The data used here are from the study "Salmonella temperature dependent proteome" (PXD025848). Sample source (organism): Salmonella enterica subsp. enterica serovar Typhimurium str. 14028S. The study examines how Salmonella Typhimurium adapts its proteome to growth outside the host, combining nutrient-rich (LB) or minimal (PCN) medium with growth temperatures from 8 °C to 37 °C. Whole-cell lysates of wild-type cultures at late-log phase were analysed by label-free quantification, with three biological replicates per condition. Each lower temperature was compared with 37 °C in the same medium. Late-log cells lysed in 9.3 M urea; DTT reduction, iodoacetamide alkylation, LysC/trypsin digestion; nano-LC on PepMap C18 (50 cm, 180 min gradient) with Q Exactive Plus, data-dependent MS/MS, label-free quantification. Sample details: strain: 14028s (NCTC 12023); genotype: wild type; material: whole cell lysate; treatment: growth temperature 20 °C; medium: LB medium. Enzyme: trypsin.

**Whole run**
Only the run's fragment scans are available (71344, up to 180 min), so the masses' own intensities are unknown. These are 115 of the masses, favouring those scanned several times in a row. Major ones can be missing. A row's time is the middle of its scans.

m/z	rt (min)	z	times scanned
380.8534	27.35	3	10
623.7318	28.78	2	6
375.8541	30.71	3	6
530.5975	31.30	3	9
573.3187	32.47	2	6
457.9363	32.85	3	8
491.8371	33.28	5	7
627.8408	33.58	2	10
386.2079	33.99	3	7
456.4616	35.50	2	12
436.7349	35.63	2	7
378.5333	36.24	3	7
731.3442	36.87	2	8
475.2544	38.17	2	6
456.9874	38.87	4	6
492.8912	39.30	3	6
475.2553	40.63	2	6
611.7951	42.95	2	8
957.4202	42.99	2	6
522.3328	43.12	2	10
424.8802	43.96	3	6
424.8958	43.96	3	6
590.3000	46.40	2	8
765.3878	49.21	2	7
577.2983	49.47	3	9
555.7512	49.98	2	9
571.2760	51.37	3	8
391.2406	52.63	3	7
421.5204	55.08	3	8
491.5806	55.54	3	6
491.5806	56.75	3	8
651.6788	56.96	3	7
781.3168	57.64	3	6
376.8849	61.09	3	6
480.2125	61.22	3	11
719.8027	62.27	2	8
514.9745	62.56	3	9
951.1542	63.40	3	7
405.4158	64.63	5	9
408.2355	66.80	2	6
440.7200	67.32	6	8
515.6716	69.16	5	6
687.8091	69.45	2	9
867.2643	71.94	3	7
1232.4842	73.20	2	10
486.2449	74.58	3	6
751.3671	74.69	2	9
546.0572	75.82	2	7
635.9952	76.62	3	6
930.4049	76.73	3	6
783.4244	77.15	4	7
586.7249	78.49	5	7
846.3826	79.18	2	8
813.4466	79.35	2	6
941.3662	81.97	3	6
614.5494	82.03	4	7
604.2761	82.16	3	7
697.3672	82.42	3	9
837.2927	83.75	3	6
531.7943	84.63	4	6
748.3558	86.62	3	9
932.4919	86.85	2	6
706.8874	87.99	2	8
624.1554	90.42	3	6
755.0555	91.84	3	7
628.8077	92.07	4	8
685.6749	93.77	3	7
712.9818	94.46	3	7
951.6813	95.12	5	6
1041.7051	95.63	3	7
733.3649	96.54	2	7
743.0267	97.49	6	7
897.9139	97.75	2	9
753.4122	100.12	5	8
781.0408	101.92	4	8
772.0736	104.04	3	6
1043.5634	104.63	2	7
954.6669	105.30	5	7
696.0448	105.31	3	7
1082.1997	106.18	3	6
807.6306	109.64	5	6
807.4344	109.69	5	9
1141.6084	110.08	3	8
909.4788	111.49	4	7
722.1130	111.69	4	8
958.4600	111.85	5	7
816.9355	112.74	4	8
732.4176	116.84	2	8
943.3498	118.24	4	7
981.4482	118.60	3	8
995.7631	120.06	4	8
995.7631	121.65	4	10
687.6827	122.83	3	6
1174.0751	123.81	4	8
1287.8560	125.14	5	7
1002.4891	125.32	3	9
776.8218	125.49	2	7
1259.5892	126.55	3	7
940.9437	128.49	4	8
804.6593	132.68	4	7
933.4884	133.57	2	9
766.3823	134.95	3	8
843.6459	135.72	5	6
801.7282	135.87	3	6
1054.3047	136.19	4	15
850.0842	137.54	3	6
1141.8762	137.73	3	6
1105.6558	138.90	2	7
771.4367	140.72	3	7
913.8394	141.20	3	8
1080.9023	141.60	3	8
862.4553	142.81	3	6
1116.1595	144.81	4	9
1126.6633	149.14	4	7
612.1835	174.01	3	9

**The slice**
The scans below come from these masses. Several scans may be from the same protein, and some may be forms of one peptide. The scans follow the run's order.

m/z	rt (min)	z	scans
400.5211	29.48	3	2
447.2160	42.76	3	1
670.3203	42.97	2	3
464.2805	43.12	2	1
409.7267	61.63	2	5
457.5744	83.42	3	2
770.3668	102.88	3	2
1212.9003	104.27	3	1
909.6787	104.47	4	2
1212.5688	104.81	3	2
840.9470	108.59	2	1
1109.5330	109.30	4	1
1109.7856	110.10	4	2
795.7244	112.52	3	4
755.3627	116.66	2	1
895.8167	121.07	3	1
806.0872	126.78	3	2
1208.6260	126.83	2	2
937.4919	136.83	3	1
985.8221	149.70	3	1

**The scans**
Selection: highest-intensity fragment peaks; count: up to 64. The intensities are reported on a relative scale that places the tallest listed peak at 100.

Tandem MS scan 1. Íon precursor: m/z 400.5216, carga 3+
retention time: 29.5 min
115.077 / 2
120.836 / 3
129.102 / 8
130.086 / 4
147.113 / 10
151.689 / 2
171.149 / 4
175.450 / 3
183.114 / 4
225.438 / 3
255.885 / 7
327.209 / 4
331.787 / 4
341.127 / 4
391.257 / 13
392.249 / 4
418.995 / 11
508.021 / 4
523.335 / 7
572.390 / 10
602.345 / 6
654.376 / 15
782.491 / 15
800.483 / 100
Shortlist: none found

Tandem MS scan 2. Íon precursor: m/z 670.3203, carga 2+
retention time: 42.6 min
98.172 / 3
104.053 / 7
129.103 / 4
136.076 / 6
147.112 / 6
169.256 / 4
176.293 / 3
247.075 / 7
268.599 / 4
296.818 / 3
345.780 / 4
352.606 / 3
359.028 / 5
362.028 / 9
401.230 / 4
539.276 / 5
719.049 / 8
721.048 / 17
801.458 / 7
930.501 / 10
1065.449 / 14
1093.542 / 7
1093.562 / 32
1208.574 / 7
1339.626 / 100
Shortlist: {"MDYEIRQEQK": "99%"}
Annotation:
147.112 → y1
801.458 → y6
401.230 → y6++
930.501 → y7
1093.562 → y8
1208.574 → y9
247.075 → b2
1065.449 → b8
129.103 → y1-H2O
1339.626 → prec
104.053 → immonium M
136.076 → immonium Y

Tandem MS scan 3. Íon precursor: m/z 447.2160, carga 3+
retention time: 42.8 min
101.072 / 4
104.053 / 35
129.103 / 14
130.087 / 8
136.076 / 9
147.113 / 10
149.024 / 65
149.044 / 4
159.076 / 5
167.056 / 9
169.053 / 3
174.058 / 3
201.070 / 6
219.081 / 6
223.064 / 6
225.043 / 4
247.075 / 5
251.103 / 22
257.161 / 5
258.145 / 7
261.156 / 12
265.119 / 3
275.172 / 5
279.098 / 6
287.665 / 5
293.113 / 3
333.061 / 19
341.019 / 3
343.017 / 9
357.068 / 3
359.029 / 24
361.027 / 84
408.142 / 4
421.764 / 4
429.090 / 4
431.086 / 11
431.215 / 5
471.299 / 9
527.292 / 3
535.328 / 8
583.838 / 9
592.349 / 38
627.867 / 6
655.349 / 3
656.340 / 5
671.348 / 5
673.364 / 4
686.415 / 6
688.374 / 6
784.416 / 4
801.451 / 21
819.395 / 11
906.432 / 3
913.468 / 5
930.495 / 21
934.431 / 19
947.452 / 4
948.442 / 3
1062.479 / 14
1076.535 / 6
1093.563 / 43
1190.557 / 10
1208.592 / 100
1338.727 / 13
The same neutral mass as scan 2, at another charge and at about the same time. The peaks in common include scan 2's b2, y1, y6, y7, y8 and y9.
Shortlist: {"MDYEIRQEQK": "99%"}
Annotation:
147.113 → y1
275.172 → y2
688.374 → y5
801.451 → y6
930.495 → y7
1093.563 → y8
1208.592 → y9
247.075 → b2
129.103 → y1-H2O
130.087 → y1-NH3
257.161 → y2-H2O
258.145 → y2-NH3
671.348 → y5-NH3
913.468 → y7-NH3
1076.535 → y8-NH3
219.081 → a2
408.142 → internal DYE
527.292 → internal EIRQ
101.072 → immonium Q
104.053 → immonium M
136.076 → immonium Y

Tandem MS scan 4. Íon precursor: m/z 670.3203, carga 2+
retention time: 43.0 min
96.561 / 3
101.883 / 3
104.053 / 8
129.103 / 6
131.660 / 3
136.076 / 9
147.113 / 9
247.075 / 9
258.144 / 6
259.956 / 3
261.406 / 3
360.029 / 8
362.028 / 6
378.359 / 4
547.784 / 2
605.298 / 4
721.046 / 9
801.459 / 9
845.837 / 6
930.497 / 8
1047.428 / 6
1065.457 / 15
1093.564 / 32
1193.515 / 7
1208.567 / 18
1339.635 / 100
Same precursor as scan 2 and at about the same time. The peaks in common include that scan's b2, b8, y1, y6, y7, y8 and y9.
Shortlist: {"MDYEIRQEQK": "99%"}
Annotation:
147.113 → y1
801.459 → y6
930.497 → y7
1093.564 → y8
1208.567 → y9
247.075 → b2
1065.457 → b8
1193.515 → b9
129.103 → y1-H2O
258.144 → y2-NH3
1339.635 → prec
104.053 → immonium M
136.076 → immonium Y

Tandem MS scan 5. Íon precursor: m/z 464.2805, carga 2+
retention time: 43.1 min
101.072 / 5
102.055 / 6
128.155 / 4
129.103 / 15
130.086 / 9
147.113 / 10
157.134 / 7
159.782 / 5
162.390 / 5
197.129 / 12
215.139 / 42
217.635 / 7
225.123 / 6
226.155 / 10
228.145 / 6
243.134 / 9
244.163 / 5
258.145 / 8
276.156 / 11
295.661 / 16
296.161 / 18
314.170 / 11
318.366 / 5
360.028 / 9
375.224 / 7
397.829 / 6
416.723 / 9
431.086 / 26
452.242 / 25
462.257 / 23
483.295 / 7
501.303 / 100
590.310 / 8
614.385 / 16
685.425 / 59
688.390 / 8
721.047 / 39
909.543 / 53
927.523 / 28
Shortlist: {"ELALPKEK": "99%"}
Annotation:
147.113 → y1
276.156 → y2
501.303 → y4
614.385 → y5
685.425 → y6
243.134 → b2
314.170 → b3
129.103 → y1-H2O
130.086 → y1-NH3
258.145 → y2-H2O
483.295 → y4-H2O
225.123 → b2-H2O
296.161 → b3-H2O
102.055 → a1
215.139 → a2
226.155 → internal PK

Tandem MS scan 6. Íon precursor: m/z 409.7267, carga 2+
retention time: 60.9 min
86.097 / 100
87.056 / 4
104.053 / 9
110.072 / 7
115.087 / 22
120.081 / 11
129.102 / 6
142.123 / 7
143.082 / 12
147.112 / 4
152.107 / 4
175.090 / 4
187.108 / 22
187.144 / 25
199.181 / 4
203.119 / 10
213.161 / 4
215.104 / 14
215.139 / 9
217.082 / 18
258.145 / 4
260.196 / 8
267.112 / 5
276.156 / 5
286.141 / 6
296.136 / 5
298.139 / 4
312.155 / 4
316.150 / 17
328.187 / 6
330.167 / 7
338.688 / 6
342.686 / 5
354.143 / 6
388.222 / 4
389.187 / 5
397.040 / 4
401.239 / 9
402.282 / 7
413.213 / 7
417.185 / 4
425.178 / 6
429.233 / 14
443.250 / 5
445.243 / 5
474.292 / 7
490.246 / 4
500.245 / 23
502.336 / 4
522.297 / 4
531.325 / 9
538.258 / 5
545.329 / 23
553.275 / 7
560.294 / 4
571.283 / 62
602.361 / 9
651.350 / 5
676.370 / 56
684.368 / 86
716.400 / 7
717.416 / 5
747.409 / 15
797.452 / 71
Shortlist: {"AAMADVLK": "99%"}
Annotation:
147.112 → y1
260.196 → y2
474.292 → y4
545.329 → y5
676.370 → y6
338.688 → y6++
747.409 → y7
143.082 → b2
129.102 → y1-H2O
115.087 → a2
286.141 → internal ADV
328.187 → internal DVL
86.097 → immonium L/I
104.053 → immonium M
Likely co-fragmented peptide: LTDVLLASHEK, 3+, precursor 409.23. Ions: b2 215.139, y2 276.156, b3 330.167, y3 413.213, b4 429.233, y4 500.245, y5 571.283, y6 684.368, y7 797.452

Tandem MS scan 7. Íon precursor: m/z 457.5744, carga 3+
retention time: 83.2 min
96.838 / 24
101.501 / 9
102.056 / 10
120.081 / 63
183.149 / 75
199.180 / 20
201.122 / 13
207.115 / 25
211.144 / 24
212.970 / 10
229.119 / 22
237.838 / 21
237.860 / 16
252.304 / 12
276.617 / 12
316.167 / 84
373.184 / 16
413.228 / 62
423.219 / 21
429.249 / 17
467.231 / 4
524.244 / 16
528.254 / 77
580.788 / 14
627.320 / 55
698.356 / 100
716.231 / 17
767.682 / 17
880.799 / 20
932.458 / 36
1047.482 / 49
Shortlist: {"PLLDSFAVDHTR": "99%"}
Annotation:
413.228 → y3
207.115 → y3++
528.254 → y4
627.320 → y5
698.356 → y6
423.219 → y7++
932.458 → y8
1047.482 → y9
524.244 → y9++
580.788 → y10++
211.144 → b2
183.149 → a2
201.122 → internal LD-CO
229.119 → internal LD
120.081 → immonium F

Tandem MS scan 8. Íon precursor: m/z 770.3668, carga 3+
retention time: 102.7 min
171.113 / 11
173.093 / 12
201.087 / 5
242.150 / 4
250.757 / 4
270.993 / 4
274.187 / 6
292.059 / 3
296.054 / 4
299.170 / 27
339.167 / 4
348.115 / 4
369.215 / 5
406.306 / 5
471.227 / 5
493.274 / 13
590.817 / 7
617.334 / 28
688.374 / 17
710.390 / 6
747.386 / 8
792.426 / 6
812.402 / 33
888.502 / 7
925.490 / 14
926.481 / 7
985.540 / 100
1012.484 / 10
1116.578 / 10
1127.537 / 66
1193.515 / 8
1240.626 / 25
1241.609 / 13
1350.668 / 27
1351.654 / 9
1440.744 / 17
Shortlist: not identified

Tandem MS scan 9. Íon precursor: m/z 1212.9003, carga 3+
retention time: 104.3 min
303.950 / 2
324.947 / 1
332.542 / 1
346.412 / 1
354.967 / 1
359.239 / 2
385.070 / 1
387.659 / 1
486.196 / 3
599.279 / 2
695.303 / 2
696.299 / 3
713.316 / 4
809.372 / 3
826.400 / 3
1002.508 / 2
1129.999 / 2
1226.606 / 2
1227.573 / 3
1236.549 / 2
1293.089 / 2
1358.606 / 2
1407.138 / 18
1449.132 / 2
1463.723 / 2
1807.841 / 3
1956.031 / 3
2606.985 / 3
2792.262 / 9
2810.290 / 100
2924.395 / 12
Shortlist: {"VQDQNQIPELNVYQC(+57.02)GTYQ(+0.98)MHSLSEAQDIAR": "60%", "VQDQNQIPELNVYQ(+0.98)C(+57.02)GTYQMHSLSEAQDIAR": "10%", "VQDQNQIPELN(+0.98)VYQC(+57.02)GTYQMHSLSEAQDIAR": "10%"}
Annotation (first sequence):
359.239 → y3
1002.508 → y9
1226.606 → y11
1807.841 → y16
1129.999 → y19++
1236.549 → y21++
1293.089 → y22++
2924.395 → y25
713.316 → b6
826.400 → b7
695.303 → b6-H2O
696.299 → b6-NH3
809.372 → b7-NH3
486.196 → internal QDQN

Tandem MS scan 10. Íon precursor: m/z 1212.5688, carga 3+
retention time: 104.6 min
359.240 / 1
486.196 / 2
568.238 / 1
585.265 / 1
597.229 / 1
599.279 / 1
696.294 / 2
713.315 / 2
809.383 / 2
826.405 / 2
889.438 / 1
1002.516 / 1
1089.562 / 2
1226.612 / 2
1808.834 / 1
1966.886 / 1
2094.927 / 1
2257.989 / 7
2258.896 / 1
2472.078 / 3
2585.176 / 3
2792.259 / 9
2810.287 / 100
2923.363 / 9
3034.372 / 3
Shortlist: {"VQDQNQIPELNVYQC(+57.02)GTYQMHSLSEAQDIAR": "90%"}
Annotation:
359.240 → y3
889.438 → y8
1002.516 → y9
1089.562 → y10
1226.612 → y11
1966.886 → y17
2094.927 → y18
2257.989 → y19
2810.287 → y24
2923.363 → y25
585.265 → b5
713.315 → b6
826.405 → b7
3034.372 → b26
2792.259 → y24-H2O
568.238 → b5-NH3
696.294 → b6-NH3
809.383 → b7-NH3
486.196 → internal QDQN

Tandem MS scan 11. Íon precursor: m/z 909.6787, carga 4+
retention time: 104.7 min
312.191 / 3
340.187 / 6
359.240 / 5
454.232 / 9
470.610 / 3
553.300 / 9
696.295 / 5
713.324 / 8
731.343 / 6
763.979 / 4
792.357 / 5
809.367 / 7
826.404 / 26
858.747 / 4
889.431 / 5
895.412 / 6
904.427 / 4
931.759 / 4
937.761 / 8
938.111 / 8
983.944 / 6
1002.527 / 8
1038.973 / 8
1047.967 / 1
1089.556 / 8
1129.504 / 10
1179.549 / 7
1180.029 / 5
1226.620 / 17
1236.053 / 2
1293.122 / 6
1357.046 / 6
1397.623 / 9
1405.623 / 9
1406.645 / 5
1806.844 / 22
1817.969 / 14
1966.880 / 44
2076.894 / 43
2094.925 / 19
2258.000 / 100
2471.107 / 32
The same neutral mass as scan 10, at another charge and at about the same time. Shared peaks include scan 10's y3, y8, y9, y10, y11, y17, y18 and y19.
Shortlist: {"VQDQNQIPELNVYQC(+57.02)GTYQMHSLSEAQDIAR": "90%"}
Annotation:
359.240 → y3
889.431 → y8
1002.527 → y9
1089.556 → y10
1226.620 → y11
1806.844 → y16
1966.880 → y17
983.944 → y17++
2094.925 → y18
1047.967 → y18++
2258.000 → y19
1129.504 → y19++
2471.107 → y21
1236.053 → y21++
1179.549 → y30+++
713.324 → b6
826.404 → b7
895.412 → y16-NH3++
2076.894 → y18-H2O
1038.973 → y18-H2O++
696.295 → b6-NH3
809.367 → b7-NH3
340.187 → internal IPE
454.232 → internal PELN
553.300 → internal PELNV

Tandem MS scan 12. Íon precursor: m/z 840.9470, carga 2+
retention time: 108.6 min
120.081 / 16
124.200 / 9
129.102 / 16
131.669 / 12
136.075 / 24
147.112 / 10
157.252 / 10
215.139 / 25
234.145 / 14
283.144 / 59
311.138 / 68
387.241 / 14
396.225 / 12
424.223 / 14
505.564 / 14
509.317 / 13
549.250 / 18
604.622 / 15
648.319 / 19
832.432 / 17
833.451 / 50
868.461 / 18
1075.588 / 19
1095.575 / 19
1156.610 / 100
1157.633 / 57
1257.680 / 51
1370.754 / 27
Shortlist: {"FYITPGAVAIVAEDSK": "99%"}
Annotation:
147.112 → y1
234.145 → y2
549.250 → y5
648.319 → y6
832.432 → y8
1156.610 → y12
1257.680 → y13
1370.754 → y14
311.138 → b2
424.223 → b3
129.102 → y1-H2O
283.144 → a2
396.225 → a3
215.139 → internal IT
120.081 → immonium F
136.075 → immonium Y

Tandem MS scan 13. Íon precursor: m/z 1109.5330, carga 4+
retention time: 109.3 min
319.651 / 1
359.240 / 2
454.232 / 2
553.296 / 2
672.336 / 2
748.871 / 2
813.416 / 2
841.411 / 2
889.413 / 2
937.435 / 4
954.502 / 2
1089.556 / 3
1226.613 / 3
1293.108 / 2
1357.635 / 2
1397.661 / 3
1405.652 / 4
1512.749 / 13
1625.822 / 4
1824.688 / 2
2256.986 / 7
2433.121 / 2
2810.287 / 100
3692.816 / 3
Against scan 11, this peptide measures about 799.42 Da heavier. Recurring here: scan 11's y3, y10 and y11. Moved by the same mass: that scan's b6 to 1512.749 (b14 here), b7 to 1625.822 (b15 here).
Shortlist: {"AAMADVLKVQDQNQIPELNVYQC(+57.02)GTYQMHSLSEAQDIAR": "60%"}
Annotation:
359.240 → y3
1089.556 → y10
1226.613 → y11
2810.287 → y24
1405.652 → y24++
937.435 → y24+++
672.336 → b7
1512.749 → b14
1625.822 → b15
813.416 → b15++
454.232 → internal PELN
553.296 → internal PELNV

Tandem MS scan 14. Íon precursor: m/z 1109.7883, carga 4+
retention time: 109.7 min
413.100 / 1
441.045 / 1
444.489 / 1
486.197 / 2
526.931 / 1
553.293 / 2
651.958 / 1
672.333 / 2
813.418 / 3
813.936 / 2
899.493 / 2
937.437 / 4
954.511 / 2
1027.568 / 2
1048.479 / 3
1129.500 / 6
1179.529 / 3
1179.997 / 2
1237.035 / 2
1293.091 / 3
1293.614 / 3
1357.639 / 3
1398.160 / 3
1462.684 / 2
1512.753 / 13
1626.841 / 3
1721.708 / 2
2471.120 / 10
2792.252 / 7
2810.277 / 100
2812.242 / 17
Shortlist: {"AAMADVLKVQDQNQIPELNVYQC(+57.02)GTYQMHSLSEAQDIAR picked at isotope +1": "45%", "AAMADVLKVQDQNQIPELN(+0.98)VYQC(+57.02)GTYQMHSLSEAQDIAR": "10%"}
Annotation (first sequence):
1357.639 → y12
1129.500 → y19++
2471.120 → y21
2810.277 → y24
937.437 → y24+++
1179.529 → y30+++
672.333 → b7
899.493 → b9
1027.568 → b10
1512.753 → b14
813.418 → b15++
2792.252 → y24-H2O
486.197 → internal QDQN
553.293 → internal PELNV

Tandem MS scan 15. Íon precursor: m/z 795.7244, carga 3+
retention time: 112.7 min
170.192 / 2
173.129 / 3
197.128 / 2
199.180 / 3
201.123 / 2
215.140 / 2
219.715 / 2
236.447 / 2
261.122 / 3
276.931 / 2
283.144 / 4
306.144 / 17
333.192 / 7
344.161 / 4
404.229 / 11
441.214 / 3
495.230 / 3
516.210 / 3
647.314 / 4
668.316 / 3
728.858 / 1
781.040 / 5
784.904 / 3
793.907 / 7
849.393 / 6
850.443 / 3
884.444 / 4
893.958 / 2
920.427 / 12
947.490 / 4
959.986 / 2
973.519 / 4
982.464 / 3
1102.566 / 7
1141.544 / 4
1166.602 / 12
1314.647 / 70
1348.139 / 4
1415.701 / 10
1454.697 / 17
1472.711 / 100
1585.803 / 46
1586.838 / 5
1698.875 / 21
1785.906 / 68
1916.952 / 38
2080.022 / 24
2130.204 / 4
Shortlist: {"TGFYMSLIGTPDEQRVADAWK": "99%"}
Annotation:
333.192 → y2
404.229 → y3
973.519 → y8
1102.566 → y9
1314.647 → y11
1415.701 → y12
1472.711 → y13
1585.803 → y14
1698.875 → y15
1785.906 → y16
1916.952 → y17
2080.022 → y18
306.144 → b3
1454.697 → y13-H2O
884.444 → y16-H2O++
982.464 → b18-H2O++
173.129 → internal SL-CO
201.123 → internal SL
495.230 → internal YMSL

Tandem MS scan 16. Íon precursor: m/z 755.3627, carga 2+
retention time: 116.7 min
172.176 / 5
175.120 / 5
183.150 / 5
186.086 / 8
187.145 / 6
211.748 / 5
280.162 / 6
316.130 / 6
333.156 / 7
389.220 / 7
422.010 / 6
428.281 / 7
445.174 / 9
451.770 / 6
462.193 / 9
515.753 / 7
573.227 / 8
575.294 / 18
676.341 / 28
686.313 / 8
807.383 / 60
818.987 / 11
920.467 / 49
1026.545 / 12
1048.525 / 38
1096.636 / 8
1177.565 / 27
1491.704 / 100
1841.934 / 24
Shortlist: {"QGFEQLMTWVDR": "99%"}
Annotation:
175.120 → y1
575.294 → y4
676.341 → y5
807.383 → y6
920.467 → y7
1048.525 → y8
1177.565 → y9
186.086 → b2
333.156 → b3
462.193 → b4
316.130 → b3-NH3
445.174 → b4-NH3
573.227 → b5-NH3
686.313 → b6-NH3

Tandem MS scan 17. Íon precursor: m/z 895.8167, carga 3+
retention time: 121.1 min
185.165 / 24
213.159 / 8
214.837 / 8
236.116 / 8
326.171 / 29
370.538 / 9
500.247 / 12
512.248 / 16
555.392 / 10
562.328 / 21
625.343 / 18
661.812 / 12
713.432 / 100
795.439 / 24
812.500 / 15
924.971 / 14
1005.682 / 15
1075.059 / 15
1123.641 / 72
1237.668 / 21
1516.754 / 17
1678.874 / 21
Shortlist: {"IVPVEWIAVYYDNPDVVPAEKLR": "90%"}
Annotation:
713.432 → y6
812.500 → y7
1123.641 → y10
562.328 → y10++
1237.668 → y11
1678.874 → y14
924.971 → y16++
213.159 → b2
185.165 → a2
326.171 → internal PVE
500.247 → internal EWIA
512.248 → internal PVEW

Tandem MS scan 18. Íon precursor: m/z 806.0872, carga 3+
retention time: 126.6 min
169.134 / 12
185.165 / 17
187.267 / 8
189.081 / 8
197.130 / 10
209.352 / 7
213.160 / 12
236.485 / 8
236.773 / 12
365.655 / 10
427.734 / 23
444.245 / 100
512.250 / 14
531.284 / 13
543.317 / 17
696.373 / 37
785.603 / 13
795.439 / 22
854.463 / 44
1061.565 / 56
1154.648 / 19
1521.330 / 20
Relative to scan 17, this peptide measures about 269.19 Da lighter. The peaks in common include scan 17's b2. Moved by the same mass, divided by the ion's charge: scan 17's y6 to 444.245 (y4 here), y7 to 543.317 (y5 here), y10 to 854.463 (y8 here), y10++ to 427.734 (y8++ here).
Shortlist: {"IVPVEWIAVYYDNPDVVPAEK": "60%"}
Annotation:
444.245 → y4
543.317 → y5
854.463 → y8
427.734 → y8++
213.160 → b2
185.165 → a2
169.134 → internal VP-CO
197.130 → internal VP
512.250 → internal PVEW
696.373 → internal PVEWIA

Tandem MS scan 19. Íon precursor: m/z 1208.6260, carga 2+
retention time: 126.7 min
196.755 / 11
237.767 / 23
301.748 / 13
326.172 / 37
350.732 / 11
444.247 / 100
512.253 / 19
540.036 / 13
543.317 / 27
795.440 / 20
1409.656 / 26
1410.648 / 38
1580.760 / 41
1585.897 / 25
Relative to scan 17, the neutral mass is about 269.19 Da lighter. Moved by the same mass: scan 17's y6 to 444.247 (y4 here), y7 to 543.317 (y5 here), y14 to 1409.656 (y12 here).
Shortlist: {"IVPVEWIAVYYDNPDVVPAEK": "60%"}
Annotation:
444.247 → y4
543.317 → y5
1409.656 → y12
326.172 → internal PVE
512.253 → internal PVEW
1410.648 → y12 isotope

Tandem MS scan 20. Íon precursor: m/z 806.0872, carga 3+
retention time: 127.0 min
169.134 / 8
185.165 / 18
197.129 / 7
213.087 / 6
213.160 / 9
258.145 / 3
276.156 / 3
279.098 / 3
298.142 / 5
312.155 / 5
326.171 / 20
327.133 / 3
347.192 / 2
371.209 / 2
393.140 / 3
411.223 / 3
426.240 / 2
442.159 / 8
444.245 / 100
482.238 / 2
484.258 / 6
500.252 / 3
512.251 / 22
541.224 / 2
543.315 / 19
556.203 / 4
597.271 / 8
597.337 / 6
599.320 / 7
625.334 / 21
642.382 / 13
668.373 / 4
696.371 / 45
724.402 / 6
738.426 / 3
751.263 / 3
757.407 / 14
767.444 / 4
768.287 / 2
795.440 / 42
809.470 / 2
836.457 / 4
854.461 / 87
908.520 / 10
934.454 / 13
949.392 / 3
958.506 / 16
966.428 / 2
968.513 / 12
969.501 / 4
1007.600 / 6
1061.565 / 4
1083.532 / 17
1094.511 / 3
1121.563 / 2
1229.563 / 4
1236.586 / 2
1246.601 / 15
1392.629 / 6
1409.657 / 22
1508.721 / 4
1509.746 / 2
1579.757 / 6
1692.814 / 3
Relative to scan 17, the neutral mass is about 269.19 Da lighter. Shared peaks include scan 17's b2. Moved by the same mass: scan 17's y6 to 444.245 (y4 here), y7 to 543.315 (y5 here), y10 to 854.461 (y8 here), y14 to 1409.657 (y12 here).
Shortlist: {"IVPVEWIAVYYDNPDVVPAEK": "99%"}
Annotation:
276.156 → y2
347.192 → y3
444.245 → y4
543.315 → y5
642.382 → y6
757.407 → y7
854.461 → y8
968.513 → y9
1083.532 → y10
1246.601 → y11
1409.657 → y12
1508.721 → y13
1579.757 → y14
213.160 → b2
724.402 → b6
908.520 → b8
1007.600 → b9
258.145 → y2-H2O
426.240 → y4-H2O
836.457 → y8-H2O
1229.563 → y11-NH3
1392.629 → y12-NH3
185.165 → a2
169.134 → internal VP-CO
197.129 → internal VP
213.087 → internal PD
279.098 → internal YD
298.142 → internal PAE
312.155 → internal PDV
326.171 → internal PVE
327.133 → internal YY
371.209 → internal WIA
393.140 → internal YDN
411.223 → internal PDVV
442.159 → internal YYD
500.252 → internal EWIA
512.251 → internal PVEW
556.203 → internal YYDN
625.334 → internal PVEWI
696.371 → internal PVEWIA

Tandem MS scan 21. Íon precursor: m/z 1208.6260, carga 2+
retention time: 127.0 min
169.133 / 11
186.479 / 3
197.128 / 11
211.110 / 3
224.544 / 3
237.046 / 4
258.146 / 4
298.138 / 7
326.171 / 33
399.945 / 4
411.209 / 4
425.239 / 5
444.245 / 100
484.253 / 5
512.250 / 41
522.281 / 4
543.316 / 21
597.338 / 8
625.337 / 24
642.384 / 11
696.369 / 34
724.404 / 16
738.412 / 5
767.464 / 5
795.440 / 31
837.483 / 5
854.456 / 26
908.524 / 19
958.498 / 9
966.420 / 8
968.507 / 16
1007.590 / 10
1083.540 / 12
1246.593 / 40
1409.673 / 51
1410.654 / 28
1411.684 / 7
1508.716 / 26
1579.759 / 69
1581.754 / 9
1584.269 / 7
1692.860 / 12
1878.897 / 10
The same neutral mass as scan 20, at another charge and at about the same time. The peaks in common include scan 20's y6, y8, y9, y10, y11, y12, y13 and y14.
Shortlist: {"IVPVEWIAVYYDNPDVVPAEK": "99%"}
Annotation:
444.245 → y4
543.316 → y5
642.384 → y6
854.456 → y8
968.507 → y9
1083.540 → y10
1246.593 → y11
1409.673 → y12
1508.716 → y13
1579.759 → y14
1692.860 → y15
1878.897 → y16
724.404 → b6
837.483 → b7
908.524 → b8
1007.590 → b9
258.146 → y2-H2O
169.133 → internal VP-CO
197.128 → internal VP
298.138 → internal PAE
326.171 → internal PVE
425.239 → internal VPVE
512.250 → internal PVEW
625.337 → internal PVEWI
696.369 → internal PVEWIA

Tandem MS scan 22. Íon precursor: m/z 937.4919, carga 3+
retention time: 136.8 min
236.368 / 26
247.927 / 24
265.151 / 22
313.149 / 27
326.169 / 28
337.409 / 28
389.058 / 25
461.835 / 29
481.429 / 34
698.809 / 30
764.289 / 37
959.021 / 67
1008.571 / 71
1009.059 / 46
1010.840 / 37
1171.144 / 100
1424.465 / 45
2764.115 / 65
Shortlist: unassigned

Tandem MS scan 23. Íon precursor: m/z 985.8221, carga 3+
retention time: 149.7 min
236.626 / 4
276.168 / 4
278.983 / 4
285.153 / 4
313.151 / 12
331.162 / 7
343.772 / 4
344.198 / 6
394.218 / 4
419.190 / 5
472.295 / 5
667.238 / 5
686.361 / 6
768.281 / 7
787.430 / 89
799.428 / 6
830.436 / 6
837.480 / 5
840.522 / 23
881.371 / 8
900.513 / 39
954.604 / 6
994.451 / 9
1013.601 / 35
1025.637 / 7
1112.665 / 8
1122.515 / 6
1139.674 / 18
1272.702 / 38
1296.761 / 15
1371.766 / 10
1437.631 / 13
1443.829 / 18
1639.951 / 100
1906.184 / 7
Shortlist: {"YC(+57.02)DLDTLLQEADFVC(+57.02)VILPLTAETR": "99%"}
Annotation:
276.168 → y2
787.430 → y7
394.218 → y7++
900.513 → y8
1013.601 → y9
1112.665 → y10
1272.702 → y11
1371.766 → y12
667.238 → b5
768.281 → b6
881.371 → b7
994.451 → b8
1122.515 → b9
1437.631 → b12

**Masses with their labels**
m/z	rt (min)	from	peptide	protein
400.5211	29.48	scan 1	not assigned	-
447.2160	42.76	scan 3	MDYEIRQEQK	sbmC
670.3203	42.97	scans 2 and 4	MDYEIRQEQK	sbmC
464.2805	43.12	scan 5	ELALPKEK	luxS
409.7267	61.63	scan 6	AAMADVLK	luxS
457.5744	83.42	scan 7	PLLDSFAVDHTR	luxS
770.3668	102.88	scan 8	not assigned	-
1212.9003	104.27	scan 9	VQDQNQIPELNVYQC(+57.02)GTYQ(+0.98)MHSLSEAQDIAR (uncertain)	luxS, if the peptide is right
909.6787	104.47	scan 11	VQDQNQIPELNVYQC(+57.02)GTYQMHSLSEAQDIAR	luxS
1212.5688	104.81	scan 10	VQDQNQIPELNVYQC(+57.02)GTYQMHSLSEAQDIAR	luxS
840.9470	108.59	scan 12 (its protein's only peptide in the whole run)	FYITPGAVAIVAEDSK	Chemotaxis signal transduction protein (A0A0F6B450) (rests on one peptide)
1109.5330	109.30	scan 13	AAMADVLKVQDQNQIPELNVYQC(+57.02)GTYQMHSLSEAQDIAR (uncertain)	luxS, if the peptide is right
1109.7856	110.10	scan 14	AAMADVLKVQDQNQIPELNVYQC(+57.02)GTYQMHSLSEAQDIAR picked at isotope +1 (only a guess)	luxS, if the peptide is right
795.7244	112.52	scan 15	TGFYMSLIGTPDEQRVADAWK	luxS
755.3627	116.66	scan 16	QGFEQLMTWVDR	sbmC
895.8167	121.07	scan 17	IVPVEWIAVYYDNPDVVPAEKLR	sbmC
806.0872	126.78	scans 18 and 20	IVPVEWIAVYYDNPDVVPAEK	sbmC
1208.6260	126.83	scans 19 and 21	IVPVEWIAVYYDNPDVVPAEK	sbmC
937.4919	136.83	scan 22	not assigned	-
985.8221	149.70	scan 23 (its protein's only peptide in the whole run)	YC(+57.02)DLDTLLQEADFVC(+57.02)VILPLTAETR	ghrB (rests on one peptide)

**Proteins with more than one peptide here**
- Scans 2, 3, 4, 16, 17, 20 and 21: 4 peptides of DNA gyrase inhibitor (sbmC, P0A212). These scans cover residues 1-10, 28-39 and 42-64 of its 155 residues. Scans 18 and 19 may belong here too.
- Scans 5, 6, 7, 10, 11 and 15: 5 peptides of S-ribosylhomocysteine lyase (luxS, Q9L4T0). These scans cover residues 2-13, 85-144 and 158-165 of its 171 residues. Scans 9, 13 and 14 may belong here too.